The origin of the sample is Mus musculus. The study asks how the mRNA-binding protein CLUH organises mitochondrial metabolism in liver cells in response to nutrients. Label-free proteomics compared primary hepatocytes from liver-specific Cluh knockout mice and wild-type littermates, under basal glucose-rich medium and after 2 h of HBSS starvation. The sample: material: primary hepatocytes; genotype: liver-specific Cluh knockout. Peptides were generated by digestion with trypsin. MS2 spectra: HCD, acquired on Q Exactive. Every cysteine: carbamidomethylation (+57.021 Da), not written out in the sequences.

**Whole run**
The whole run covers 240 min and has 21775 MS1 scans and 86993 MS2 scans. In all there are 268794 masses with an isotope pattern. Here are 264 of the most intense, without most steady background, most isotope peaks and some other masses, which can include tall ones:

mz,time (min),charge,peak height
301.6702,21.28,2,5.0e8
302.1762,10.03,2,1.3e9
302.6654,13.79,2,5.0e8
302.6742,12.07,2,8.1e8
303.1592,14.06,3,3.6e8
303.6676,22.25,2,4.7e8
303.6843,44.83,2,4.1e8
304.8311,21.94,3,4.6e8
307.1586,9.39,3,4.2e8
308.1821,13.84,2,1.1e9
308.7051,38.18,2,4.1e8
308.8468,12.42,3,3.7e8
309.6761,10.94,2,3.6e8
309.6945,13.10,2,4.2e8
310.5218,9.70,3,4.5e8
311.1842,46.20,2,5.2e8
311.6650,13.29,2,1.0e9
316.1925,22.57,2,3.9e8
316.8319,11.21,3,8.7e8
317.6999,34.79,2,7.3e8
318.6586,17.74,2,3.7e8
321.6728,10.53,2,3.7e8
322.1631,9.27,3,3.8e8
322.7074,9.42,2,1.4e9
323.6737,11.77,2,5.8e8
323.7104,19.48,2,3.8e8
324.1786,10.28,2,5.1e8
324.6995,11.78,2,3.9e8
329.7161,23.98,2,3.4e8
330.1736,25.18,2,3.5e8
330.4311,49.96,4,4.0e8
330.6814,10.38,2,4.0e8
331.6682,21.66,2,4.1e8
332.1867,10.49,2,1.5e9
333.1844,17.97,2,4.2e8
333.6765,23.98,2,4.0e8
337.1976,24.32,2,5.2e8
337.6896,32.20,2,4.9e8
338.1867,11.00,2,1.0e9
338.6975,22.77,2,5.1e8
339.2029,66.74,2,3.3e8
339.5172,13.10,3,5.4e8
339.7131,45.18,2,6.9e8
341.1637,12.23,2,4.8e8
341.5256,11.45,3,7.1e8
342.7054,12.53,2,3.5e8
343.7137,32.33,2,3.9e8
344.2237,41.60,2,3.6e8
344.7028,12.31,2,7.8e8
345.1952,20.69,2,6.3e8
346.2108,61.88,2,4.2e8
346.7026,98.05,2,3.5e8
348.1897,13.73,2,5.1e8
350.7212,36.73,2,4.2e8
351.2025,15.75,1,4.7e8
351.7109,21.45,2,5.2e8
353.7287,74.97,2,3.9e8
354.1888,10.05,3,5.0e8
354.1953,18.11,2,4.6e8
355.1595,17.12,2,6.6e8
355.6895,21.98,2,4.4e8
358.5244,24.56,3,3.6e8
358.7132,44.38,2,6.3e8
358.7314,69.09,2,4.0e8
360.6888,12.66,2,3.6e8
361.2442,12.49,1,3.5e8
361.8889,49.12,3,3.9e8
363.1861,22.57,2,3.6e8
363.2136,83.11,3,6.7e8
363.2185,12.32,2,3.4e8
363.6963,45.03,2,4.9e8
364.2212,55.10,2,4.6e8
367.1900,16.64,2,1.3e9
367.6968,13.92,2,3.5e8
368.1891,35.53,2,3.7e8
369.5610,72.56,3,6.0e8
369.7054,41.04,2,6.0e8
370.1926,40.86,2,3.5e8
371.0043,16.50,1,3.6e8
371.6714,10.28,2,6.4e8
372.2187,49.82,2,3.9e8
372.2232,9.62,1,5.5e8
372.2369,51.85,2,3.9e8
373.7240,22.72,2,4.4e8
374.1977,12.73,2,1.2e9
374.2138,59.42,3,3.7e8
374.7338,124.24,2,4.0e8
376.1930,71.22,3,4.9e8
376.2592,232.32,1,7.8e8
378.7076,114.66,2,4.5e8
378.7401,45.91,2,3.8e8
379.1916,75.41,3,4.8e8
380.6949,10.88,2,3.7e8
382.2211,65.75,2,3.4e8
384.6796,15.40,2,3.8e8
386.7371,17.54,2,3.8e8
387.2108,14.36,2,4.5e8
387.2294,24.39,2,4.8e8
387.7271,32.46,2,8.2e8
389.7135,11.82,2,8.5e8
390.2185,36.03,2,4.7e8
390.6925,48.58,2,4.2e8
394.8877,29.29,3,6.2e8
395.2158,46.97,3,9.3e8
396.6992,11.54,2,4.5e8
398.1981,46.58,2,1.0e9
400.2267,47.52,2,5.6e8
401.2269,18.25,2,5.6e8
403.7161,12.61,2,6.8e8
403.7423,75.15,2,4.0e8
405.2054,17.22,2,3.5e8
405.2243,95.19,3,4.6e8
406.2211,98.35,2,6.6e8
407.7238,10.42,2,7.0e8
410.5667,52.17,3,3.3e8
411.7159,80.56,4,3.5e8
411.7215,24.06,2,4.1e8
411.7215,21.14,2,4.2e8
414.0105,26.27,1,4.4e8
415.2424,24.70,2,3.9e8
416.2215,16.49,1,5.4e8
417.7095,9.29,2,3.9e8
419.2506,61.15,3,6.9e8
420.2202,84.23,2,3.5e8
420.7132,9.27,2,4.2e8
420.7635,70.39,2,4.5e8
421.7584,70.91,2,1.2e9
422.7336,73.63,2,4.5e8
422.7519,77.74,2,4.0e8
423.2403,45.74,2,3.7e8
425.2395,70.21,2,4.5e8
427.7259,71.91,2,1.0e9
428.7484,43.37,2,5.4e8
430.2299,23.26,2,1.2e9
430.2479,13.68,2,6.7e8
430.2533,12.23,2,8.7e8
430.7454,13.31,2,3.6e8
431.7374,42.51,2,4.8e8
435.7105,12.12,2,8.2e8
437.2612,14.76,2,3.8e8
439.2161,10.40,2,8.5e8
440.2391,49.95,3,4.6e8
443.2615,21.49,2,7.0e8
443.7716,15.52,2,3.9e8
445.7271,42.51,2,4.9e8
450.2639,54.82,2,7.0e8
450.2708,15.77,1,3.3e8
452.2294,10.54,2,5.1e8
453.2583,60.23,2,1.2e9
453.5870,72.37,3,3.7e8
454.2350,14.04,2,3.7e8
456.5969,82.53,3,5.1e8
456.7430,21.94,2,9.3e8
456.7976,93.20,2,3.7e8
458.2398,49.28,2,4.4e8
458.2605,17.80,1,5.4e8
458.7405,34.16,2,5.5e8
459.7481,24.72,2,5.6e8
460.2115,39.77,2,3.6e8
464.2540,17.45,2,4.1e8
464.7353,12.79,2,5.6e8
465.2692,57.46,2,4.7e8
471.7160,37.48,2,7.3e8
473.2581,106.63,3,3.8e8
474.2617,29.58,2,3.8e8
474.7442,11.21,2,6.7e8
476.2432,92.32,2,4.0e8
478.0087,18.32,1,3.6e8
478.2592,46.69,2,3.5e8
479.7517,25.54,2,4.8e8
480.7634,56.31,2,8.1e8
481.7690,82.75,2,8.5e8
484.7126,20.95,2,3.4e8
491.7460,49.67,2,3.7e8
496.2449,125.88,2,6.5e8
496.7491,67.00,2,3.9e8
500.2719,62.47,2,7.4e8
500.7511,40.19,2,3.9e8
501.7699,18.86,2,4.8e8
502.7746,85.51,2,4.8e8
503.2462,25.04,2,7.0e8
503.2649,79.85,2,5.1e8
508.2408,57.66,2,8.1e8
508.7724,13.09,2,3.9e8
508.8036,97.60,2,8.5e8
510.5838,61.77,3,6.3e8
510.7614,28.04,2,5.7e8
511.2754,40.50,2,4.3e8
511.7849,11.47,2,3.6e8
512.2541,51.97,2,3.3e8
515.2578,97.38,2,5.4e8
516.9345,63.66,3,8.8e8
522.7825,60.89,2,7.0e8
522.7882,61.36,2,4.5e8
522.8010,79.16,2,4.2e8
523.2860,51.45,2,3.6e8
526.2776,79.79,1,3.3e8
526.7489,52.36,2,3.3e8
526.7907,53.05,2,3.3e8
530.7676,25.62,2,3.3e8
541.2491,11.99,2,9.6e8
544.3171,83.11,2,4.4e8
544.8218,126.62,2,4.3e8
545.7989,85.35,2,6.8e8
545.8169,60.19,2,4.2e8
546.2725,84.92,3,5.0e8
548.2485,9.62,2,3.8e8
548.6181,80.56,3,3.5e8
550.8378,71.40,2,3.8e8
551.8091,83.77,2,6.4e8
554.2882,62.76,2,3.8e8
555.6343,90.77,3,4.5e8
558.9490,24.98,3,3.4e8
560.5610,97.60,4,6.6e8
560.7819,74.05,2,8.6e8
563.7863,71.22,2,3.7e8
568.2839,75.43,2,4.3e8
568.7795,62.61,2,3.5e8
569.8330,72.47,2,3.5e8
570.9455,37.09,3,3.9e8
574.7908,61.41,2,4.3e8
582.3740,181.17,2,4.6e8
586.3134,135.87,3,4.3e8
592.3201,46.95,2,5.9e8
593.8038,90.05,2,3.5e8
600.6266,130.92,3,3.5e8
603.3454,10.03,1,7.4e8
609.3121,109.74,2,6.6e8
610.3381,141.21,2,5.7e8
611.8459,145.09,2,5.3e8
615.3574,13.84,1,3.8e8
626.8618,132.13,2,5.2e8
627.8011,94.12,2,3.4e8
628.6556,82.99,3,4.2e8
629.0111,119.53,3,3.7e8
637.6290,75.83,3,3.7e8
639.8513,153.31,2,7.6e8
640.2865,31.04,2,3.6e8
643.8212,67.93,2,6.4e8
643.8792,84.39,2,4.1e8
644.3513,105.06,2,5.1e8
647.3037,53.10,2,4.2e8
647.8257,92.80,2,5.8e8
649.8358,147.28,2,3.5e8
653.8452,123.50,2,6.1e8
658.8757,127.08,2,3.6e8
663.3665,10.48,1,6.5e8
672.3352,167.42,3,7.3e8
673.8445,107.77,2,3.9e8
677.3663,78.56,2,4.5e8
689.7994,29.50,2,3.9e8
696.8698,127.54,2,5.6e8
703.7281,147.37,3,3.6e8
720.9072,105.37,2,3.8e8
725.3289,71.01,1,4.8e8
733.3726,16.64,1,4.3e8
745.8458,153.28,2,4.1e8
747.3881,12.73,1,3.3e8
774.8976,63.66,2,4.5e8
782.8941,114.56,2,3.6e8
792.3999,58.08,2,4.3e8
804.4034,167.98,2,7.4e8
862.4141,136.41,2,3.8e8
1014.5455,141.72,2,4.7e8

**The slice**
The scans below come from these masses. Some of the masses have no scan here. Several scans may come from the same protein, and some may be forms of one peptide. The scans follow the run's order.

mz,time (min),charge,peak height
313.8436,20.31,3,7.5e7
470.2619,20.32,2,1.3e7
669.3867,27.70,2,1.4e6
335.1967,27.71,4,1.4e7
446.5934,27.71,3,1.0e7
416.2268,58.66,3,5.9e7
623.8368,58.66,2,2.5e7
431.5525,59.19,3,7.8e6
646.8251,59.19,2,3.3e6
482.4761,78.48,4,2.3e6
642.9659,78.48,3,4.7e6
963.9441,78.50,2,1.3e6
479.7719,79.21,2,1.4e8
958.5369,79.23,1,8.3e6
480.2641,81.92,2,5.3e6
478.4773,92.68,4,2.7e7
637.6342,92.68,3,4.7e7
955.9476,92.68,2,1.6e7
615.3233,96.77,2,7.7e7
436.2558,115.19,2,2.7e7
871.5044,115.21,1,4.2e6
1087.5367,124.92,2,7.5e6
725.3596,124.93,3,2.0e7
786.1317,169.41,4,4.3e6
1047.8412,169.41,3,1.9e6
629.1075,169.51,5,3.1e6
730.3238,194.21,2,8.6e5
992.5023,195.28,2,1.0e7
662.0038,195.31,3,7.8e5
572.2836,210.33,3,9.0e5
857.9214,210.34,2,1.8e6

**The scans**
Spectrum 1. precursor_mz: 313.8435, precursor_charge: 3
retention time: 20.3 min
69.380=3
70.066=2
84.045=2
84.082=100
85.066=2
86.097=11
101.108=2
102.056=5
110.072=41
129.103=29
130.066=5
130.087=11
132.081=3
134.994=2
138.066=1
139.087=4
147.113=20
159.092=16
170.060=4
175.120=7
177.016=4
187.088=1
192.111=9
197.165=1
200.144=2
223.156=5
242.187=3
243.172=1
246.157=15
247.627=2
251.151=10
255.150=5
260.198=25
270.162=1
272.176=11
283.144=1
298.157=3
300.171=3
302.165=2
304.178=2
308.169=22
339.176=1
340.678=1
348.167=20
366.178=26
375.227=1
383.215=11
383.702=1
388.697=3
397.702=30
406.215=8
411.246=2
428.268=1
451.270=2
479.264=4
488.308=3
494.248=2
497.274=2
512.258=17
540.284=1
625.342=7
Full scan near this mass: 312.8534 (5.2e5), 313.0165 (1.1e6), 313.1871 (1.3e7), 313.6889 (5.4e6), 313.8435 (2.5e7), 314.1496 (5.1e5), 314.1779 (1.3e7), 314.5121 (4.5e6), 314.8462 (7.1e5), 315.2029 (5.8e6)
Peak annotations: imm E-18 (84.045), imm K-17 (84.082), imm L/I (86.097), a1 (101.108), imm E (102.056), imm H (110.072), imm W (159.092), y1 (175.120), y3^2 (192.111), y2 (246.157), y4-18^2 (247.627), b2-17 (298.157), precursor-17^3 (308.169), b5-17^2 (339.176), y3 (383.215), y6-17^2 (397.702), y6^2 (406.215), b3 (428.268), y4-18 (494.248), y4 (512.258), b4-17 (540.284), y5 (625.342)
Plausible peptides:
* KWLEHAR - very strong
From: Delta-1-pyrroline-5-carboxylate dehydrogenase, mitochondrial (Aldh4a1, Q8CHT0)

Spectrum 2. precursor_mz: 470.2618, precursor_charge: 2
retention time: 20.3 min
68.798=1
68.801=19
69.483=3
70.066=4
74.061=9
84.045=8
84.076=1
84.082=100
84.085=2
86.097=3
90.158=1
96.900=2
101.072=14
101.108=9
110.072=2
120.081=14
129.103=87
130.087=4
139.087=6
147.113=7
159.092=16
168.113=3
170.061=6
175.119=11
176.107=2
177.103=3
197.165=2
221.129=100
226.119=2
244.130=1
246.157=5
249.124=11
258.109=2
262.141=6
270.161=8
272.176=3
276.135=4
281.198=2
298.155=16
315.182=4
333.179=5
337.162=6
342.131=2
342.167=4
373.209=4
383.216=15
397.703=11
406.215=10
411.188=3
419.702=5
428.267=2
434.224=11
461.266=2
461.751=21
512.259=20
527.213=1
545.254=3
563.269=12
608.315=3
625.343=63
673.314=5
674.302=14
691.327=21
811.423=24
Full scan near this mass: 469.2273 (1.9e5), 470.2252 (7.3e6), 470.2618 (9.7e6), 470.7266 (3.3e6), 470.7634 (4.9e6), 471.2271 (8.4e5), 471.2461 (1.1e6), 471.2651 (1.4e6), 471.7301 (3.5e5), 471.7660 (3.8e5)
Same neutral mass as scan 1, in a different charge state and at about the same time. The peaks in common include that scan's b3, y1, y2, y3, y4, y5 and y6^2.
Peak annotations: imm E-18 (84.045), imm K-17 (84.082), imm L/I (86.097), a1 (101.108), imm H (110.072), imm W (159.092), y1 (175.119), y2 (246.157), b2-17 (298.155), b2 (315.182), y3 (383.216), y6-17^2 (397.703), y6^2 (406.215), b3 (428.267), precursor-17^2 (461.751), y4 (512.259), y5-17 (608.315), y5 (625.343), y6 (811.423)
Plausible peptides:
* KWLEHAR - very strong
From: Delta-1-pyrroline-5-carboxylate dehydrogenase, mitochondrial (Aldh4a1, Q8CHT0)
Another precursor seems to contribute: TFQETADK, charge 2, m/z 470.22; its peaks: y1 (147.113), b2 (249.124), y2 (262.141), y3 (333.179), y4 (434.224), y5 (563.269), y6 (691.327)

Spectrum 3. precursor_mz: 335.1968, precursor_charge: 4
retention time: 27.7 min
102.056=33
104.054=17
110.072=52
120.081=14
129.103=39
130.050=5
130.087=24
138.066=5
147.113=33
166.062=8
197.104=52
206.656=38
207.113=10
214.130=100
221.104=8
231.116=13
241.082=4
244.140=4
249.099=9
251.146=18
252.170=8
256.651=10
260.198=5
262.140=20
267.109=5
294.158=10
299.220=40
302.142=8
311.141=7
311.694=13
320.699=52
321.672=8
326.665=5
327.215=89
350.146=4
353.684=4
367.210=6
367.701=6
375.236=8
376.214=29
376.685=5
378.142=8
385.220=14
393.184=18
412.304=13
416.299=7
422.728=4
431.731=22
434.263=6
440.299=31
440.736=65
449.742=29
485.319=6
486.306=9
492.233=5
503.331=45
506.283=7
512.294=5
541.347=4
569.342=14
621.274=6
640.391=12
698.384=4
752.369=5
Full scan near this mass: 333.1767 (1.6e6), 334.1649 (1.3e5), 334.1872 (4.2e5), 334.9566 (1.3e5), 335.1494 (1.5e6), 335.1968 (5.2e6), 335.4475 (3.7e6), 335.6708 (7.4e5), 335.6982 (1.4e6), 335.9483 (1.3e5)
Peak annotations: imm E (102.056), imm H (110.072), y1-18 (129.103), y1-17 (130.087), y1 (147.113), b2-17 (197.104), b2 (214.130), internal SR (244.140), internal EH-18 (249.099), y4^2 (252.170), y2 (260.198), internal EH (267.109), a3 (299.220), y5-18^2 (311.694), y5^2 (320.699), b3 (327.215), y6-18^2 (376.214), y6^2 (385.220), a4 (412.304), y3 (416.299), b4 (440.299), y7-18^2 (440.736), y7^2 (449.742), y4-18 (485.319), y4-17 (486.306), y4 (503.331), y8^2 (506.283), a5 (541.347), b5 (569.342), y5 (640.391), b6 (698.384)
Plausible peptides:
* GRLLEEHSRIK - very strong
From: Delta-1-pyrroline-5-carboxylate dehydrogenase, mitochondrial (Aldh4a1, Q8CHT0)

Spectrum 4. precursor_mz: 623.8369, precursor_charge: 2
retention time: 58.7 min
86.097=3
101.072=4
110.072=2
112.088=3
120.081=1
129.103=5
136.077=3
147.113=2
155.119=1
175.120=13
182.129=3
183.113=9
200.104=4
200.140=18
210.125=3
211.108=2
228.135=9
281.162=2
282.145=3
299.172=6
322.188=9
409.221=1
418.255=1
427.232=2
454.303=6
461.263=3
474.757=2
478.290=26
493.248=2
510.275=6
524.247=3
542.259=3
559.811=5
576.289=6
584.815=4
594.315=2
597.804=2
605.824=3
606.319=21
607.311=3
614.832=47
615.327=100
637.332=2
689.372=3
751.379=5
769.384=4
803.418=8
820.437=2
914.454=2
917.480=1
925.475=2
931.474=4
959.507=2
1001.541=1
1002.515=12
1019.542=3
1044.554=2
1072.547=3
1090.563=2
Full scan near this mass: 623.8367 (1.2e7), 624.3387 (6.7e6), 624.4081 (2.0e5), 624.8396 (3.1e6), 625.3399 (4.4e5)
Peak annotations: imm L/I (86.097), a1 (101.072), imm R-17 (112.088), imm F (120.081), y1 (175.120), internal AQ (200.104), a2 (200.140), b2-18 (210.125), b2-17 (211.108), b2 (228.135), b3-18 (281.162), b3-17 (282.145), b3 (299.172), y2 (322.188), b4-18 (409.221), b4 (427.232), y3-17 (461.263), y7^2 (474.757), y3 (478.290), y8^2 (510.275), b5-17 (524.247), y9^2 (559.811), y4-17 (576.289), precursor-18^2 (614.832), precursor-17^2 (615.327), b6-17 (637.332), y5-17 (689.372), b7-18 (751.379), b7 (769.384), y6-17 (803.418), y6 (820.437), y7-17 (931.474), y8-18 (1001.541), y8-17 (1002.515), y8 (1019.542), b9 (1072.547)
Plausible peptides:
* QVAQNLDRFR - very strong
From: Delta-1-pyrroline-5-carboxylate dehydrogenase, mitochondrial (Aldh4a1, Q8CHT0)

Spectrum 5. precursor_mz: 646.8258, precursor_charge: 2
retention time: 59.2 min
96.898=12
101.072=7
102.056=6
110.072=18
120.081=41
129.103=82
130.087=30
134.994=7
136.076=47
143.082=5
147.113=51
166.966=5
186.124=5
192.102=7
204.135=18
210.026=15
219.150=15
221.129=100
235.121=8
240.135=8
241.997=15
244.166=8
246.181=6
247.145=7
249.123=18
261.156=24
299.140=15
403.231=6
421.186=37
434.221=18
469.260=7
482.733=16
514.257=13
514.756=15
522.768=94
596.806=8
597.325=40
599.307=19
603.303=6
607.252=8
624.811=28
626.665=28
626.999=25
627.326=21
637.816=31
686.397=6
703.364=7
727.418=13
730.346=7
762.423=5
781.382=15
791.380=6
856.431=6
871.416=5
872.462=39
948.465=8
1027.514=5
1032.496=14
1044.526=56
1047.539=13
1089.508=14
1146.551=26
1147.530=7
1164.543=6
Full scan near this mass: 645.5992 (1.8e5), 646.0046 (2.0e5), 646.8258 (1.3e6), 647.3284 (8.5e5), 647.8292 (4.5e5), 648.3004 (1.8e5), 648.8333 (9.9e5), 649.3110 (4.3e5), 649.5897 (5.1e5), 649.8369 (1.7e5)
Peak annotations: imm E (102.056), imm F (120.081), y1-18 (129.103), y1-17 (130.087), y1 (147.113), y2-18 (186.124), y2 (204.135), a2 (221.129), b2 (249.123), y3 (261.156), y4 (421.186), y10-17^2 (514.257), y10-17^2 isotope (514.756), y10^2 (522.768), y6 (607.252), precursor-18^2 (637.816), b6 (686.397), y8 (791.380), b8 (872.462), y10-17 (1027.514), b9 (1032.496), y10 (1044.526), b10 (1089.508), b11 (1146.551)
Plausible peptides:
* TFPRLAGECGGK - very strong
From: Delta-1-pyrroline-5-carboxylate dehydrogenase, mitochondrial (Aldh4a1, Q8CHT0)

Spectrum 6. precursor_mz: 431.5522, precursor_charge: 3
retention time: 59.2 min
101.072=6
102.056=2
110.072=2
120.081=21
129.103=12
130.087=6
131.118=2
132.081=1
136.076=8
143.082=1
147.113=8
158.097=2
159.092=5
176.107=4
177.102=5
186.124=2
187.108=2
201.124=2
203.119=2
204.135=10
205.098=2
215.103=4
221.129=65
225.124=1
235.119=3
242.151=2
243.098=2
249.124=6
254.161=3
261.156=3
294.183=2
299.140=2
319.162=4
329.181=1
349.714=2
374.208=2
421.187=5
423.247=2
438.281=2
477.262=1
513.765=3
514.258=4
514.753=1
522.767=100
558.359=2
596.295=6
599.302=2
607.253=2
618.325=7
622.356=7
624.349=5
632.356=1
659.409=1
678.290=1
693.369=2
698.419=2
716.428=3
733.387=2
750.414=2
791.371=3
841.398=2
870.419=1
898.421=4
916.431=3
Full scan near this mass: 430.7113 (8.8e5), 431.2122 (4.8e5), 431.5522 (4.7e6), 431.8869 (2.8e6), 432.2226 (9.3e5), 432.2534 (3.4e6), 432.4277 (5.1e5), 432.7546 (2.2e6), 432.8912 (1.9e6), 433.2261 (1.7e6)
Same neutral mass as scan 5, in a different charge state and at about the same time. The peaks in common include scan 5's b2, y1, y2, y3, y4, y6, y8 and y10^2.
Peak annotations: imm E (102.056), imm F (120.081), y1-18 (129.103), y1-17 (130.087), y1 (147.113), y2-18 (186.124), y2-17 (187.108), y2 (204.135), a2 (221.129), internal LAG (242.151), b2 (249.124), internal PR (254.161), y3 (261.156), y4 (421.187), internal PRLA (438.281), y10-18^2 (513.765), y10-17^2 (514.258), y10^2 (522.767), y6 (607.253), internal PRLAGE (624.349), y7 (678.290), y8 (791.371)
Plausible peptides:
* TFPRLAGECGGK - very strong
From: Delta-1-pyrroline-5-carboxylate dehydrogenase, mitochondrial (Aldh4a1, Q8CHT0)

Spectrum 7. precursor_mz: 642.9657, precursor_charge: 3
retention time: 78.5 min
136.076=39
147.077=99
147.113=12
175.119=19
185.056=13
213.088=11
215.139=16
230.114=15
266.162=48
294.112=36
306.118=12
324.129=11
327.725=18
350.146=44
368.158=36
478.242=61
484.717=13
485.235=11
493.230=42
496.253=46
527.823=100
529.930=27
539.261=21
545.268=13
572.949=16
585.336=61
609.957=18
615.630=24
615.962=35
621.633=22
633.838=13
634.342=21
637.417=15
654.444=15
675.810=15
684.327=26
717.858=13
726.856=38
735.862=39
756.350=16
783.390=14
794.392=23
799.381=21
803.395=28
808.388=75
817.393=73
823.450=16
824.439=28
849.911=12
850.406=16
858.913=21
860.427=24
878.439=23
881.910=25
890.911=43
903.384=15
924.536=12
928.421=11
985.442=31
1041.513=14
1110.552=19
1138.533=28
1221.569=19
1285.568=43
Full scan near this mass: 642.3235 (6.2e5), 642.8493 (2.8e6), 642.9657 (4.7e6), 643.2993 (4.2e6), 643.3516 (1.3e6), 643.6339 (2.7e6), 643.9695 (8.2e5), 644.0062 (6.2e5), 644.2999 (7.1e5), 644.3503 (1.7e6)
Peak annotations: imm Y (136.076), y1 (147.077), b2-18 (213.088), y2-64 (230.114), y2 (294.112), b3-18 (350.146), b3 (368.158), b4-18 (478.242), b4 (496.253), precursor-64^3 (621.633), b12-18^2 (726.856), b12^2 (735.862), b13-18^2 (808.388), b13^2 (817.393), b8-18 (860.427), b8 (878.439), b14-18^2 (881.910), b14^2 (890.911)
Plausible peptides:
* ETHKPLGDWRYSYM[Oxidation]Q - strong
From: Delta-1-pyrroline-5-carboxylate dehydrogenase, mitochondrial (Aldh4a1, Q8CHT0)

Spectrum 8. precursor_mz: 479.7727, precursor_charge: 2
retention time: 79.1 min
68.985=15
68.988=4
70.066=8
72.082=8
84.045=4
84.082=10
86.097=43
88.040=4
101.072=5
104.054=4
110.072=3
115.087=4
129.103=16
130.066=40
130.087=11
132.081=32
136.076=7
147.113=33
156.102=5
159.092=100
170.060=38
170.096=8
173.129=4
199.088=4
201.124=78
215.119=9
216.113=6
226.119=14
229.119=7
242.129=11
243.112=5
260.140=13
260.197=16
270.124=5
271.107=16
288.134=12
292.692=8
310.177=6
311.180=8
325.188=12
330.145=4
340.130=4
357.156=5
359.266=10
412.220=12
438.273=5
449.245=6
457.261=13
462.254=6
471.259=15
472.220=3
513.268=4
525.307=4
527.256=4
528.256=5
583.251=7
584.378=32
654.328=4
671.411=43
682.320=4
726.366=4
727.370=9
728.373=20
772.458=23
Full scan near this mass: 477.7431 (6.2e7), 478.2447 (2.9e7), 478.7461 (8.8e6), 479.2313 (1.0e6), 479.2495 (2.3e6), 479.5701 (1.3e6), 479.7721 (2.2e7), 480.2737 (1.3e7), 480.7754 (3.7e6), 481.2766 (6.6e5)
Peak annotations: imm P (70.066), imm V (72.082), imm Q-17 (84.045), imm K-17 (84.082), imm L/I (86.097), imm Q (101.072), y1-18 (129.103), y1-17 (130.087), y1 (147.113), imm W (159.092), internal PQ (226.119), a2 (260.140), y2 (260.197), b2-18 (270.124), b2 (288.134), y5^2 (292.692), internal PQV (325.188), b3-18 (357.156), y3 (359.266), internal SPQV (412.220), internal PQVI (438.273), precursor-17^2 (471.259), b4 (472.220), b5-17 (583.251), y5 (584.378), y6 (671.411), b6-17 (682.320), y7 (772.458)
Plausible peptides:
* WTSPQVIK - very strong
From: Delta-1-pyrroline-5-carboxylate dehydrogenase, mitochondrial (Aldh4a1, Q8CHT0)

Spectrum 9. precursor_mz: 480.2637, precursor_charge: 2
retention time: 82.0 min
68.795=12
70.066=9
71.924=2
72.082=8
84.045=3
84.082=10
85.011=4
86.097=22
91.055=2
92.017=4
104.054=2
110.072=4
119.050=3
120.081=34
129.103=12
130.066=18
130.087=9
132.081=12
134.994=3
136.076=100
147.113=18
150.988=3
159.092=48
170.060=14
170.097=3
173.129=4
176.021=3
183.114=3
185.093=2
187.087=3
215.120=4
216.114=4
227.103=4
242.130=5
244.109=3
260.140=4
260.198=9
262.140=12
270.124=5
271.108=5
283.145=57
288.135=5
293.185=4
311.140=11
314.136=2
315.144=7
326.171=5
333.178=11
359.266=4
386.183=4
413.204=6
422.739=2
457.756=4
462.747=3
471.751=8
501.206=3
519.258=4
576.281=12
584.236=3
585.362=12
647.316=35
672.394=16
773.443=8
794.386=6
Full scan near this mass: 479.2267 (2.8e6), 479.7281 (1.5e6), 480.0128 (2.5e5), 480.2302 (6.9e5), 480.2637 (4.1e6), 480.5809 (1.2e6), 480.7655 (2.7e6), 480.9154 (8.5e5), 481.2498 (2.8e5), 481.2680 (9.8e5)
Against scan 8, this peptide measures about 0.98 Da heavier. Recurring here: that scan's b2, y1, y2 and y3. Shifted by that mass, divided by the ion's charge: scan 8's y5 to 585.362, y5^2 to 293.185, y6 to 672.394, y7 to 773.443.
Peak annotations: imm P (70.066), imm V (72.082), imm K-17 (84.082), imm L/I (86.097), y1-18 (129.103), y1-17 (130.087), y1 (147.113), imm W (159.092), a2 (260.140), y2 (260.198), b2-18 (270.124), b2 (288.135), y5^2 (293.185), internal SPQ[Deamidated] (314.136), internal PQ[Deamidated]V (326.171), y3 (359.266), internal SPQ[Deamidated]V (413.204), precursor-17^2 (471.751), b5-17 (584.236), y5 (585.362), y6 (672.394), y7 (773.443)
Plausible peptides:
* WTSPQ[Deamidated]VIK - very strong
From: Delta-1-pyrroline-5-carboxylate dehydrogenase, mitochondrial (Aldh4a1, Q8CHT0)

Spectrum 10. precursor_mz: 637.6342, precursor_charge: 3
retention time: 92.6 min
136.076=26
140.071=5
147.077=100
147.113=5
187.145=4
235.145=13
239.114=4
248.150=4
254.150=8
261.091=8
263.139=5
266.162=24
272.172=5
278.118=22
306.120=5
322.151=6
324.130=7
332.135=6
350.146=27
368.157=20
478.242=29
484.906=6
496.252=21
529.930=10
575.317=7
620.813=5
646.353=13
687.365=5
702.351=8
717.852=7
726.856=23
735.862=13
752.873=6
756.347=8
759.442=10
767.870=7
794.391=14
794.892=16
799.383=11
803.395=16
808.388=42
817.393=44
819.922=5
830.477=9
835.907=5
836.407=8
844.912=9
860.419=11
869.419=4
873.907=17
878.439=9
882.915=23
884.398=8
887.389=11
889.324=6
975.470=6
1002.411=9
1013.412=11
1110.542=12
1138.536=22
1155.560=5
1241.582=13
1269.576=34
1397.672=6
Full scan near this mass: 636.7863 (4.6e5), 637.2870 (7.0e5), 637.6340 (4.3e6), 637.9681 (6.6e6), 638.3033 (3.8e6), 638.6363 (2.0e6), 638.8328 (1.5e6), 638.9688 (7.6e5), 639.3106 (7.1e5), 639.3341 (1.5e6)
Relative to scan 7, the neutral mass is about 15.99 Da lighter. Shared peaks include scan 7's b3, b4, b8, b12^2, b13^2 and y1. Moved by the same mass, divided by the ion's charge: that scan's b14^2 to 882.915, y2 to 278.118.
Peak annotations: imm Y (136.076), y1 (147.077), internal TH (239.114), y2-17 (261.091), internal HK (266.162), y2 (278.118), b3-18 (350.146), b3 (368.157), b4-18 (478.242), b4 (496.252), b12-18^2 (726.856), b12^2 (735.862), b13-18^2 (808.388), b13^2 (817.393), b14-18^2 (873.907), b8 (878.439), b14^2 (882.915)
Plausible peptides:
* ETHKPLGDWRYSYMQ - strong
From: Delta-1-pyrroline-5-carboxylate dehydrogenase, mitochondrial (Aldh4a1, Q8CHT0)

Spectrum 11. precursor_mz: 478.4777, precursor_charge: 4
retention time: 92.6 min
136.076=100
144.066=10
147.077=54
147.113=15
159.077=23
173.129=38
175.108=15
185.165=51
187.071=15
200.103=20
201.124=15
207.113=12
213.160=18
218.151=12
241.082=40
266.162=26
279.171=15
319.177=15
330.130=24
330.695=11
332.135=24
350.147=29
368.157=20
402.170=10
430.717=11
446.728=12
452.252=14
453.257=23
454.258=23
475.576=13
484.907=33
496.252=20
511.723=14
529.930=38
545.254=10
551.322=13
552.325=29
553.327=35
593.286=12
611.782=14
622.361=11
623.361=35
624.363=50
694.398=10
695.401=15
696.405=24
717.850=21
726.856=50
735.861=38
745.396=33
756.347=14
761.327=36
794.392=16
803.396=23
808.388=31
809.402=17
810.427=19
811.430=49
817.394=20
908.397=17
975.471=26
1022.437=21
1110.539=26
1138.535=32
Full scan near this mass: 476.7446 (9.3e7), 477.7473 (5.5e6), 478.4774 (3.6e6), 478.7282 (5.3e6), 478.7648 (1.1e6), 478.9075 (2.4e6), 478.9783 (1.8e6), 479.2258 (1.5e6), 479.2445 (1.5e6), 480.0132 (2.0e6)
Same neutral mass as scan 10, at another charge and at about the same time. Recurring here: scan 10's b3, b4, b12^2, b13^2 and y1.
Peak annotations: imm Y (136.076), y1 (147.077), b3-18 (350.147), b3 (368.157), b8-18^2 (430.717), b4 (496.252), internal WRYS (593.286), b12-18^2 (726.856), b12^2 (735.861), b7-18 (745.396), b13-18^2 (808.388), b13^2 (817.394)
Plausible peptides:
* ETHKPLGDWRYSYMQ - strong
From: Delta-1-pyrroline-5-carboxylate dehydrogenase, mitochondrial (Aldh4a1, Q8CHT0)

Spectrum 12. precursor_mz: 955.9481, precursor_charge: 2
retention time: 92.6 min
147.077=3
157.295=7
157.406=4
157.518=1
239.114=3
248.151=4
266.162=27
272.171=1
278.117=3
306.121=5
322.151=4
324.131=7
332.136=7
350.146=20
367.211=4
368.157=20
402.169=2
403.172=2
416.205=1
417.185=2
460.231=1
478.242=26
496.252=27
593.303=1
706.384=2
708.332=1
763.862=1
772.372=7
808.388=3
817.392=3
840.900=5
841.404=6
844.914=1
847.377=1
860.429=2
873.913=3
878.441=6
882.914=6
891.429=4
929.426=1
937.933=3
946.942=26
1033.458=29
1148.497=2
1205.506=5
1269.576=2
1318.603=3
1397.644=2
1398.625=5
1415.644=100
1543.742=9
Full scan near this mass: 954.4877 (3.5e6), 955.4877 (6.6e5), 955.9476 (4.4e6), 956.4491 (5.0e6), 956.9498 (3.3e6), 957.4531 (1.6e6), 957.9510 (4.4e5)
The same neutral mass as scan 11, in a different charge state and at about the same time. The peaks in common include that scan's b3, b4, b13^2 and y1.
Peak annotations: y1 (147.077), internal TH (239.114), internal HK (266.162), y2 (278.117), b3-18 (350.146), internal THK (367.211), b3 (368.157), b4-18 (478.242), b4 (496.252), b5 (593.303), b6 (706.384), y11^2 (708.332), y12-17^2 (763.862), y12^2 (772.372), b13-18^2 (808.388), b13^2 (817.392), y13^2 (840.900), y13^2 isotope (841.404), y6 (847.377), b8-18 (860.429), b14-18^2 (873.913), b8 (878.441), b14^2 (882.914), y14^2 (891.429), precursor-18^2 (946.942), y7 (1033.458), y9 (1205.506), y11-18 (1397.644), y11-17 (1398.625), y11 (1415.644), y12 (1543.742)
Plausible peptides:
* ETHKPLGDWRYSYMQ - very strong
From: Delta-1-pyrroline-5-carboxylate dehydrogenase, mitochondrial (Aldh4a1, Q8CHT0)

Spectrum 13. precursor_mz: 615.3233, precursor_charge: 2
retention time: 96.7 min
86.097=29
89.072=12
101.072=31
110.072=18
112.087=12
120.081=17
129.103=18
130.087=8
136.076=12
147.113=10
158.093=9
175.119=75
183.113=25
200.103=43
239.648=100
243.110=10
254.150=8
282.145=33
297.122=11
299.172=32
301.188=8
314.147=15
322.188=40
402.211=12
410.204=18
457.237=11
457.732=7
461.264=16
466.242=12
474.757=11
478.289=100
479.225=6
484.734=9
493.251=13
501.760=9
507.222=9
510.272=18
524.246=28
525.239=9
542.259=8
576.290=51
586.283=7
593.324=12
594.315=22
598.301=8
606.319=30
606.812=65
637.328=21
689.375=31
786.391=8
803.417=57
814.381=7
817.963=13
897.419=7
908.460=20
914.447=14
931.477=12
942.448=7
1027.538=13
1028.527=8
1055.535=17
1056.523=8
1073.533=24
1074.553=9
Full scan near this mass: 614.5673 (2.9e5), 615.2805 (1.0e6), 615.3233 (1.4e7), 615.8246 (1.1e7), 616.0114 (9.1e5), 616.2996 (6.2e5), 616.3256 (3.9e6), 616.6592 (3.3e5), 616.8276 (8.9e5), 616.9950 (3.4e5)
Compared with scan 4, this peptide measures about 17.03 Da lighter. The peaks in common include scan 4's y1, y2, y3, y7^2 and y8^2. Shifted by that mass: that scan's b3 to 282.145, b4 to 410.204, b9 to 1055.535.
Peak annotations: imm L/I (86.097), imm Q (101.072), imm R-17 (112.087), imm F (120.081), y1-17 (158.093), y1 (175.119), a2 (183.113), internal AQ (200.103), internal QN (243.110), a3 (254.150), b3 (282.145), internal VAQ (299.172), internal AQN (314.147), y2 (322.188), y6-17^2 (402.211), b4 (410.204), y3-17 (461.264), y7-17^2 (466.242), y7^2 (474.757), y3 (478.289), y8-17^2 (501.760), b5-17 (507.222), y8^2 (510.272), b5 (524.246), y4-17 (576.290), precursor-18^2 (606.319), precursor-17^2 (606.812), b6 (637.328), y5-17 (689.375), y6-17 (803.417), b8 (908.460), y7-17 (931.477), a9 (1027.538), b9 (1055.535)
Plausible peptides:
* [Gln->pyro-Glu]-QVAQNLDRFR - very strong
From: Delta-1-pyrroline-5-carboxylate dehydrogenase, mitochondrial (Aldh4a1, Q8CHT0)

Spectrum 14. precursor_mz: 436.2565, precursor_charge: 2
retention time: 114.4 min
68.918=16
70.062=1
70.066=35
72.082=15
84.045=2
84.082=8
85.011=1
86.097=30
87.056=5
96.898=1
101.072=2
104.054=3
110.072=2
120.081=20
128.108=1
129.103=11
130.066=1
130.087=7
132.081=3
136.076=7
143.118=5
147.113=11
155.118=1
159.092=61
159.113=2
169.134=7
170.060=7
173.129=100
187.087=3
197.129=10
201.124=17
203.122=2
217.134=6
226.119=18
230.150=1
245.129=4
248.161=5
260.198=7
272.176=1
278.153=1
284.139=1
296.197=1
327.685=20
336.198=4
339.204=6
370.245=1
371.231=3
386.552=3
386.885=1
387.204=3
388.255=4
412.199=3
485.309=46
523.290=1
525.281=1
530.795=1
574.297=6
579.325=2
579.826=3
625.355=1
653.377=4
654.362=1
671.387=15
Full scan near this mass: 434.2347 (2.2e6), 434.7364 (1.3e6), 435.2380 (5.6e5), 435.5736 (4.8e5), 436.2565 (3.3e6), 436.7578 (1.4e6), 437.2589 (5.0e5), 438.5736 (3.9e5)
Peak annotations: imm P (70.066), imm Q-17 (84.045), imm K-17 (84.082), imm L/I (86.097), imm Q (101.072), y1-18 (129.103), y1-17 (130.087), y1 (147.113), imm W (159.092), a2 (173.129), b2 (201.124), internal PQ (226.119), y2 (260.198), internal WP (284.139), y5-17^2 (327.685), y5^2 (336.198), internal PQI (339.204), y3-18 (370.245), y3-17 (371.231), b3 (387.204), y3 (388.255), internal WPQ (412.199), y4 (485.309), internal LWPQ (525.281), y5-17 (654.362), y5 (671.387)
Plausible peptides:
* SLWPQIK - very strong
From: Delta-1-pyrroline-5-carboxylate dehydrogenase, mitochondrial (Aldh4a1, Q8CHT0)

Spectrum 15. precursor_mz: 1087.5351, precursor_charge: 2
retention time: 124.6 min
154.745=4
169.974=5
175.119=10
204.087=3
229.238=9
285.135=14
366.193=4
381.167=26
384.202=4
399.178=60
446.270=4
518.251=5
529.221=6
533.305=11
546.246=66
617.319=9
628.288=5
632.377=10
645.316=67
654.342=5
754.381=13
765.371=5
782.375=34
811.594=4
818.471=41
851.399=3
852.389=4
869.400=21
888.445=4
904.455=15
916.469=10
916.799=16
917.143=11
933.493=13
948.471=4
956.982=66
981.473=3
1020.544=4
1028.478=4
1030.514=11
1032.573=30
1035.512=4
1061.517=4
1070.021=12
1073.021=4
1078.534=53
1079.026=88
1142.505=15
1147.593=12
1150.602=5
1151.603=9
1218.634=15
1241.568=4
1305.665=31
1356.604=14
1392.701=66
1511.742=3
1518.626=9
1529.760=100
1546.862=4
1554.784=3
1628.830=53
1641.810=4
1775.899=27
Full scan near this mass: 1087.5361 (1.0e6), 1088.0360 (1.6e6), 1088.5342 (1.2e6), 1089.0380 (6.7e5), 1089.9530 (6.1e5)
Peak annotations: y1 (175.119), internal FH (285.135), b3-18 (381.167), internal HFV (384.202), b3 (399.178), y4 (446.270), a4 (518.251), b4-17 (529.221), y5 (533.305), b4 (546.246), a5 (617.319), b5-17 (628.288), y6 (632.377), b5 (645.316), a6 (754.381), b6 (782.375), y8 (818.471), b7-18 (851.399), b7-17 (852.389), b7 (869.400), y17^2 (888.445), y9-17 (916.469), y9 (933.493), y18-17^2 (948.471), y18^2 (956.982), y19^2 (1030.514), y10 (1032.573), precursor-18^2 (1078.534), precursor-17^2 (1079.026), b10 (1142.505), y11 (1147.593), y12 (1218.634), b11 (1241.568), y13 (1305.665), b12 (1356.604), y14 (1392.701), y15-18 (1511.742), y15 (1529.760), y16 (1628.830), y17 (1775.899)
Plausible peptides:
* NFHFVHSSADVDSVVSGTLR - very strong
From: Delta-1-pyrroline-5-carboxylate dehydrogenase, mitochondrial (Aldh4a1, Q8CHT0)

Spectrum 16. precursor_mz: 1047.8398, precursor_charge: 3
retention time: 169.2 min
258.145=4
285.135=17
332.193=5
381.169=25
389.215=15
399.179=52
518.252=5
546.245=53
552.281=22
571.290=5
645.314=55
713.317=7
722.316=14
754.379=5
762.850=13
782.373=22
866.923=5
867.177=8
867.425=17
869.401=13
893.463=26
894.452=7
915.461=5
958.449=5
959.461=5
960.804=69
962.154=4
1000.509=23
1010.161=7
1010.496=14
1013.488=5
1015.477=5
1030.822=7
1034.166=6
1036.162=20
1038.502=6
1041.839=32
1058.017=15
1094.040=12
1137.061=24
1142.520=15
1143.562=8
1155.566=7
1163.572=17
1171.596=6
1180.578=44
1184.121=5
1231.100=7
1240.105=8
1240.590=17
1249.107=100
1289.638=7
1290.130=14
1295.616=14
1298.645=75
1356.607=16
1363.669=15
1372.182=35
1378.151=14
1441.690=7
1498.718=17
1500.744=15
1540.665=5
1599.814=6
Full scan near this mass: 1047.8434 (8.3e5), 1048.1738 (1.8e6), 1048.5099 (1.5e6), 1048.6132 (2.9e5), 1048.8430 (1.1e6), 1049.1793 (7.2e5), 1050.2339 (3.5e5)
Against scan 15, the neutral mass is about 967.44 Da heavier. Recurring here: that scan's b3, b4, b5, b6, b7, b10 and b12. Shifted by that mass, divided by the ion's charge: scan 15's y5 to 1500.744 (y14 here), y6 to 1599.814 (y15 here), y17^2 to 1372.182 (y26^2 here).
Peak annotations: y2-17 (258.145), internal FH (285.135), y3 (332.193), b3-18 (381.169), y4 (389.215), b3 (399.179), a4 (518.252), b4 (546.245), y5 (552.281), b5 (645.314), b13-18^2 (713.317), b13^2 (722.316), a6 (754.379), b14-18^2 (762.850), b6 (782.373), b7 (869.401), y17^2 (893.463), y27^3 (960.804), y19^2 (1000.509), precursor-18^3 (1041.839), y20^2 (1058.017), y22^2 (1137.061), b10 (1142.520), y23^2 (1180.578), b23^2 (1231.100), y24-18^2 (1240.105), y24-17^2 (1240.590), y24^2 (1249.107), y25-18^2 (1289.638), y25-17^2 (1290.130), b24^2 (1295.616), y25^2 (1298.645), b12 (1356.607), y26-17^2 (1363.669), y26^2 (1372.182), y14 (1500.744), y15 (1599.814)
Plausible peptides:
* NFHFVHSSADVDSVVSGTLRSAFEYGGQK - very strong
From: Delta-1-pyrroline-5-carboxylate dehydrogenase, mitochondrial (Aldh4a1, Q8CHT0)

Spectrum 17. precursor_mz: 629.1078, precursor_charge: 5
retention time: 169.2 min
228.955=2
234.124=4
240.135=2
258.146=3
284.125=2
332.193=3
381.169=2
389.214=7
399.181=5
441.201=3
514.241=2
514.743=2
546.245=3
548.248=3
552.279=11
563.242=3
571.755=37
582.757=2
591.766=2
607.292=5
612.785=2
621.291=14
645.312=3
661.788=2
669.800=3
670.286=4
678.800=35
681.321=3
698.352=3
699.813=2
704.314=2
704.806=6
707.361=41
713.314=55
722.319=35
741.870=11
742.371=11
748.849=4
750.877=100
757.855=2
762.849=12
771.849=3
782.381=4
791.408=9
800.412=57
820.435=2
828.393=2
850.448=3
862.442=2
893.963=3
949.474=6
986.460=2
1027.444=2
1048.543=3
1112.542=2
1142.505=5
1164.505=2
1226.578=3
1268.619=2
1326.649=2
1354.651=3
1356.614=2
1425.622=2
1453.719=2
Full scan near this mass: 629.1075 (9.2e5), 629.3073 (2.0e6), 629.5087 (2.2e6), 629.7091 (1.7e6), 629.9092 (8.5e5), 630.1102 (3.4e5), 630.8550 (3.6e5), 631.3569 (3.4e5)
Same neutral mass as scan 16, at another charge and at about the same time. Shared peaks include scan 16's b5, b6, b10, b12, b13^2, y3, y4 and y5.
Peak annotations: a2 (234.124), y2-17 (258.146), y3 (332.193), b3-18 (381.169), y4 (389.214), b3 (399.181), b9^2 (514.241), b9^2 isotope (514.743), b4 (546.245), y5 (552.279), b10-17^2 (563.242), b10^2 (571.755), b11-17^2 (612.785), b11^2 (621.291), b5 (645.312), b12-18^2 (669.800), b12-17^2 (670.286), b12^2 (678.800), y6 (681.321), y13-18^2 (698.352), y13^2 (707.361), b13-18^2 (713.314), b13^2 (722.319), y14-18^2 (741.870), y14-17^2 (742.371), y14^2 (750.877), b14-18^2 (762.849), b14^2 (771.849), b6 (782.381), y15-18^2 (791.408), y15^2 (800.412), y7 (828.393), y9 (986.460), b10 (1142.505), b12 (1356.614), b13-18 (1425.622)
Plausible peptides:
* NFHFVHSSADVDSVVSGTLRSAFEYGGQK - very strong
From: Delta-1-pyrroline-5-carboxylate dehydrogenase, mitochondrial (Aldh4a1, Q8CHT0)

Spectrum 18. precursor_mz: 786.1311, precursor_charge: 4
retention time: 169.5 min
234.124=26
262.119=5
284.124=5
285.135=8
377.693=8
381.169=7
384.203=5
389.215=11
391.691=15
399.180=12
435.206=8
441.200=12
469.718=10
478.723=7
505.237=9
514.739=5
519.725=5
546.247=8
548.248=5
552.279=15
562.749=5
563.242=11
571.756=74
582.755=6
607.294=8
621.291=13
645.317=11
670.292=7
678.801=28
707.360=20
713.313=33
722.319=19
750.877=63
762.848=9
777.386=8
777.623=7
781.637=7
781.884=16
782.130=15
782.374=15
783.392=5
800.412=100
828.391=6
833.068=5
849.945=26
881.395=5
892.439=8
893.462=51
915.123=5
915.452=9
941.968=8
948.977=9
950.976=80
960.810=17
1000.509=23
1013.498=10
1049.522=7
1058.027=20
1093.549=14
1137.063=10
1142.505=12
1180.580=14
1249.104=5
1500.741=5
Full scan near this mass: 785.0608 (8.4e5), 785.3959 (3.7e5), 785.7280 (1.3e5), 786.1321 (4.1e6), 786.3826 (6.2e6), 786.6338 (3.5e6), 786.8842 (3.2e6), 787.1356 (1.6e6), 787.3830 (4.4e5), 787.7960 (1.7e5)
Same neutral mass as scan 16, in a different charge state and at about the same time. Recurring here: that scan's y14, y17^2, y19^2, y20^2, y22^2, y23^2, y24^2 and y27^3.
Peak annotations: a2 (234.124), b2 (262.119), internal FH (285.135), b3-18 (381.169), internal HFV (384.203), y4 (389.215), b6^2 (391.691), b3 (399.180), b7^2 (435.206), b8-18^2 (469.718), b8^2 (478.723), b9-18^2 (505.237), b4 (546.247), y5 (552.279), b10-18^2 (562.749), b10-17^2 (563.242), b10^2 (571.756), b11^2 (621.291), b5 (645.317), b12-17^2 (670.292), b12^2 (678.801), y13^2 (707.360), b13-18^2 (713.313), b13^2 (722.319), y14^2 (750.877), b14-18^2 (762.848), precursor-18^4 (781.637), precursor-18^4 isotope (781.884), precursor-18^4 2nd isotope (782.130), b6 (782.374), y15^2 (800.412), y7 (828.391), y24^3 (833.068), y16^2 (849.945), y17^2 (893.462), y26^3 (915.123), y26^3 isotope (915.452), y18-18^2 (941.968), y18^2 (950.976), y27^3 (960.810), y19^2 (1000.509), y20^2 (1058.027), y21^2 (1093.549), y22^2 (1137.063), b10 (1142.505), y23^2 (1180.580), y24^2 (1249.104), y14 (1500.741)
Plausible peptides:
* NFHFVHSSADVDSVVSGTLRSAFEYGGQK - very strong
From: Delta-1-pyrroline-5-carboxylate dehydrogenase, mitochondrial (Aldh4a1, Q8CHT0)

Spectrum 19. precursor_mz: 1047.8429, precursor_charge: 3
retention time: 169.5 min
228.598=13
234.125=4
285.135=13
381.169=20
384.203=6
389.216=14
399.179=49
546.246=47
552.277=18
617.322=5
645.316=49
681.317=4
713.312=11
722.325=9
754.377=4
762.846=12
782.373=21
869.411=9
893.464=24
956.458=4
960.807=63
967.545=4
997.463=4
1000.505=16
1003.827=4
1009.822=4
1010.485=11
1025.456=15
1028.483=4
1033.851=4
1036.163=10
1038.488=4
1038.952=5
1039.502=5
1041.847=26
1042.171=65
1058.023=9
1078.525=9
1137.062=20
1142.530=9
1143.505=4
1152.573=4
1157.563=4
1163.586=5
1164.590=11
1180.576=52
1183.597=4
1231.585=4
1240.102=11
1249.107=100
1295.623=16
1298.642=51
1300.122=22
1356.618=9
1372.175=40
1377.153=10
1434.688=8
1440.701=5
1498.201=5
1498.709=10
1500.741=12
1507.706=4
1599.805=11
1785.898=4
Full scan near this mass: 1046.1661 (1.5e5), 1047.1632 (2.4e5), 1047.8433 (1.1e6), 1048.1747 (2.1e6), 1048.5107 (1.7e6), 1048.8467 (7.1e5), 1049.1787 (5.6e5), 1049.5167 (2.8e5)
Same neutral mass as scan 17, at another charge and at about the same time. Shared peaks include scan 17's b4, b5, b6, b12, b13^2, y4, y5 and y6.
Peak annotations: a2 (234.125), internal FH (285.135), b3-18 (381.169), internal HFV (384.203), y4 (389.216), b3 (399.179), b4 (546.246), y5 (552.277), a5 (617.322), b5 (645.316), y6 (681.317), b13-18^2 (713.312), b13^2 (722.325), a6 (754.377), b14-18^2 (762.846), b6 (782.373), b7 (869.411), y17^2 (893.464), y27^3 (960.807), y19^2 (1000.505), y28^3 (1009.822), precursor-18^3 (1041.847), precursor-17^3 (1042.171), y20^2 (1058.023), b20^2 (1078.525), y22^2 (1137.062), b22^2 (1157.563), y23^2 (1180.576), y24-18^2 (1240.102), y24^2 (1249.107), b24^2 (1295.623), y25^2 (1298.642), b12 (1356.618), y26^2 (1372.175), b25^2 (1377.153), y27^2 (1440.701), b28^2 (1498.201), b28^2 isotope (1498.709), y14 (1500.741), y15 (1599.805), y17 (1785.898)
Plausible peptides:
* NFHFVHSSADVDSVVSGTLRSAFEYGGQK - very strong
From: Delta-1-pyrroline-5-carboxylate dehydrogenase, mitochondrial (Aldh4a1, Q8CHT0)

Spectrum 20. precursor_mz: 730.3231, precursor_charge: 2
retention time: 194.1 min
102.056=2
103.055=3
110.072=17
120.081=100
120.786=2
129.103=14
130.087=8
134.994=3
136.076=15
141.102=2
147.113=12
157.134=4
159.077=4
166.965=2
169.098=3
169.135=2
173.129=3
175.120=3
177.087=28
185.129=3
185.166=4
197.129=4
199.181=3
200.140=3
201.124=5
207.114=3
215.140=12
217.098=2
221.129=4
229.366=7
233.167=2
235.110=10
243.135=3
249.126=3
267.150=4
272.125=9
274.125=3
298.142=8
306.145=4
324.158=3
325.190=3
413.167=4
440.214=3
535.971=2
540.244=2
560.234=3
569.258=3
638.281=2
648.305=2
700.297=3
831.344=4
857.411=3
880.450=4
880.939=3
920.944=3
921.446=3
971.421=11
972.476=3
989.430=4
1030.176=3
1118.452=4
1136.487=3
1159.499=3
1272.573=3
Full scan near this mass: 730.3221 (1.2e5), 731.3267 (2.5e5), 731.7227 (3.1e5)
Peak annotations: imm E (102.056), imm F (120.081), a2 (129.103), internal PA-28 (141.102), y2-18 (159.077), internal PA (169.098), y2 (177.087), internal FS-28 (207.114), internal FS-18 (217.098), internal TF-28 (221.129), internal FS (235.110), internal TF (249.126), b3 (272.125), internal PAE (298.142), y3-18 (306.145), y3 (324.158), internal DPAE (413.167), b5 (440.214), internal PAEDF (560.234), b6 (569.258), b8 (831.344), b10-18 (971.421), b10 (989.430), b11 (1136.487)
Plausible peptides:
* VGDPAEDFGTFFSA - very strong
From: Delta-1-pyrroline-5-carboxylate dehydrogenase, mitochondrial (Aldh4a1, Q8CHT0)

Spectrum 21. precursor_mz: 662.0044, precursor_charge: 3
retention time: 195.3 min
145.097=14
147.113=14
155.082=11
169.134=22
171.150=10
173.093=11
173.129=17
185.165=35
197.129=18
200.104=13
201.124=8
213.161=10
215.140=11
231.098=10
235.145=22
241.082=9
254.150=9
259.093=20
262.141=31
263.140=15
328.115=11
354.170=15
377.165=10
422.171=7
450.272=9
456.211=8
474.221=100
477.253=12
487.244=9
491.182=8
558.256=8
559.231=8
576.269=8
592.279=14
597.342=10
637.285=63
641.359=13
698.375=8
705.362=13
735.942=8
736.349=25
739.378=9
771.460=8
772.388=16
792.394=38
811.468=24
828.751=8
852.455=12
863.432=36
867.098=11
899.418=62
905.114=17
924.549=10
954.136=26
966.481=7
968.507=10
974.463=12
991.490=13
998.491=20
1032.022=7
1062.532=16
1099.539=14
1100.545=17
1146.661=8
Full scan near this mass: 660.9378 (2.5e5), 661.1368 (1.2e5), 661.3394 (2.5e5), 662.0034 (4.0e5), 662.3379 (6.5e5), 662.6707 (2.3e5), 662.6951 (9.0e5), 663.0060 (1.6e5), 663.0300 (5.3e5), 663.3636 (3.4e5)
Peak annotations: y1 (147.113), internal GP (155.082), internal PV-28 (169.134), internal TV-28 (173.129), internal VL-28 (185.165), internal PV (197.129), internal TV (201.124), internal VL (213.161), internal LT (215.140), a2 (231.098), internal VY-28 (235.145), b2-18 (241.082), internal GPV (254.150), b2 (259.093), y2 (262.141), internal VY (263.140), internal PDD (328.115), b3-18 (354.170), y3 (377.165), y4-18 (456.211), y4 (474.221), internal YPDD (491.182), b5-18 (558.256), b5 (576.269), y5 (637.285), y6 (736.349), b7 (772.388), y7 (899.418), b9-18 (968.507), y8 (998.491), y9 (1099.539), y9 isotope (1100.545)
Plausible peptides:
* EEIFGPVLTVYVYPDDK - very strong
From: Delta-1-pyrroline-5-carboxylate dehydrogenase, mitochondrial (Aldh4a1, Q8CHT0)
Another precursor seems to contribute: IGIASQALGIAQASLDCAVK, charge 3, m/z 662.69; its peaks: y4 (477.253), y5 (592.279), b7 (641.359), y6 (705.362), y7 (792.394), b9 (811.468), y8 (863.432), b10 (924.549), y9 (991.490), y10 (1062.532)

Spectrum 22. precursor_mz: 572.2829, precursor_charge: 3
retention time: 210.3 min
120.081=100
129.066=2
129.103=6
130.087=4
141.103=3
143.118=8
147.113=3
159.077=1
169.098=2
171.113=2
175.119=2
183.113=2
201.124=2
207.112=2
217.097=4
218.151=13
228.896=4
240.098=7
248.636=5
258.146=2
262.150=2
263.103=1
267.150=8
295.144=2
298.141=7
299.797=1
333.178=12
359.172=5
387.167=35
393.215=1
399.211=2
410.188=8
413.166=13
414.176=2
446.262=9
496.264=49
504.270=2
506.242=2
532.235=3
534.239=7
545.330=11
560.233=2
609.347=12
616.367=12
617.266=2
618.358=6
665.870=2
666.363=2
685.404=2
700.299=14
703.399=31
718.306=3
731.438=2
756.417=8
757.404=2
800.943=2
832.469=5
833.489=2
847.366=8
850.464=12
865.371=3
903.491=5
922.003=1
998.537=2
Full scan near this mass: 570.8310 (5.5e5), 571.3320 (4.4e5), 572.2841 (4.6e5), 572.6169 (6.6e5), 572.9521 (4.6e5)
Peak annotations: imm F (120.081), y1-18 (129.103), y1-17 (130.087), a2 (141.103), internal AV-28 (143.118), y1 (147.113), internal GT (159.077), b2 (169.098), internal AV (171.113), y2-17 (201.124), y2 (218.151), internal SAV (258.146), internal DF (263.103), internal FF-28 (267.150), internal FF (295.144), b3 (298.141), y3 (333.178), b4 (413.166), y4 (446.262), y5 (545.330), b5 (560.233), y6 (616.367), b7-18 (700.299), y7 (703.399), b7 (718.306), b8-18 (847.366), y8 (850.464), b8 (865.371)
Plausible peptides:
* PAEDFGTFFSAVIDAK - very strong
From: Delta-1-pyrroline-5-carboxylate dehydrogenase, mitochondrial (Aldh4a1, Q8CHT0)

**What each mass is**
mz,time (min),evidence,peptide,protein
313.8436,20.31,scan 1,KWLEHAR,Aldh4a1
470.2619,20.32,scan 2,KWLEHAR,Aldh4a1
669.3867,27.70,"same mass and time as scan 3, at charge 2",GRLLEEHSRIK,Aldh4a1
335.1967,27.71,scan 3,GRLLEEHSRIK,Aldh4a1
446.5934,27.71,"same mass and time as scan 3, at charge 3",GRLLEEHSRIK,Aldh4a1
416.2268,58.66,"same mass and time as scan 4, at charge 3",QVAQNLDRFR,Aldh4a1
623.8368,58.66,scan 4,QVAQNLDRFR,Aldh4a1
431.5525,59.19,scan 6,TFPRLAGECGGK,Aldh4a1
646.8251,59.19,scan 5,TFPRLAGECGGK,Aldh4a1
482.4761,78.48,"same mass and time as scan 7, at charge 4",ETHKPLGDWRYSYM[Oxidation]Q,Aldh4a1
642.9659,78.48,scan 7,ETHKPLGDWRYSYM[Oxidation]Q,Aldh4a1
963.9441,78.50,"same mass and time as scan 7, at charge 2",ETHKPLGDWRYSYM[Oxidation]Q,Aldh4a1
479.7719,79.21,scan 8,WTSPQVIK,Aldh4a1
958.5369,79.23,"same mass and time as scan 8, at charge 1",WTSPQVIK,Aldh4a1
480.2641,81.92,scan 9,WTSPQ[Deamidated]VIK,Aldh4a1
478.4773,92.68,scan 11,ETHKPLGDWRYSYMQ,Aldh4a1
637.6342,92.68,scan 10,ETHKPLGDWRYSYMQ,Aldh4a1
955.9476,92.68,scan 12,ETHKPLGDWRYSYMQ,Aldh4a1
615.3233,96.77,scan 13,[Gln->pyro-Glu]-QVAQNLDRFR,Aldh4a1
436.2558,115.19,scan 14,SLWPQIK,Aldh4a1
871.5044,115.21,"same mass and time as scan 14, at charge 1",SLWPQIK,Aldh4a1
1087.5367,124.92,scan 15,NFHFVHSSADVDSVVSGTLR,Aldh4a1
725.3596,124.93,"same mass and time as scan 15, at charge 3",NFHFVHSSADVDSVVSGTLR,Aldh4a1
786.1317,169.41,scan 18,NFHFVHSSADVDSVVSGTLRSAFEYGGQK,Aldh4a1
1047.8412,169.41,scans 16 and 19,NFHFVHSSADVDSVVSGTLRSAFEYGGQK,Aldh4a1
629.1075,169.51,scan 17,NFHFVHSSADVDSVVSGTLRSAFEYGGQK,Aldh4a1
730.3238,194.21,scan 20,VGDPAEDFGTFFSA,Aldh4a1
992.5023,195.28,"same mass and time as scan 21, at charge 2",EEIFGPVLTVYVYPDDK,Aldh4a1
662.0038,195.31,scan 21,EEIFGPVLTVYVYPDDK,Aldh4a1
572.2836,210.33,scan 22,PAEDFGTFFSAVIDAK,Aldh4a1
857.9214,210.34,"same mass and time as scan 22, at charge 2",PAEDFGTFFSAVIDAK,Aldh4a1

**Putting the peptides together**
- Scans 1, 2, 3, 4, 5, 6, 7, 8, 9, 10, 11, 12, 13, 14, 15, 16, 17, 18, 19, 20, 21 and 22: 12 peptides of Delta-1-pyrroline-5-carboxylate dehydrogenase, mitochondrial (Aldh4a1, Q8CHT0). These scans cover residues 296-346, 358-394, 401-407, 445-461 and 540-562 of its 562 residues.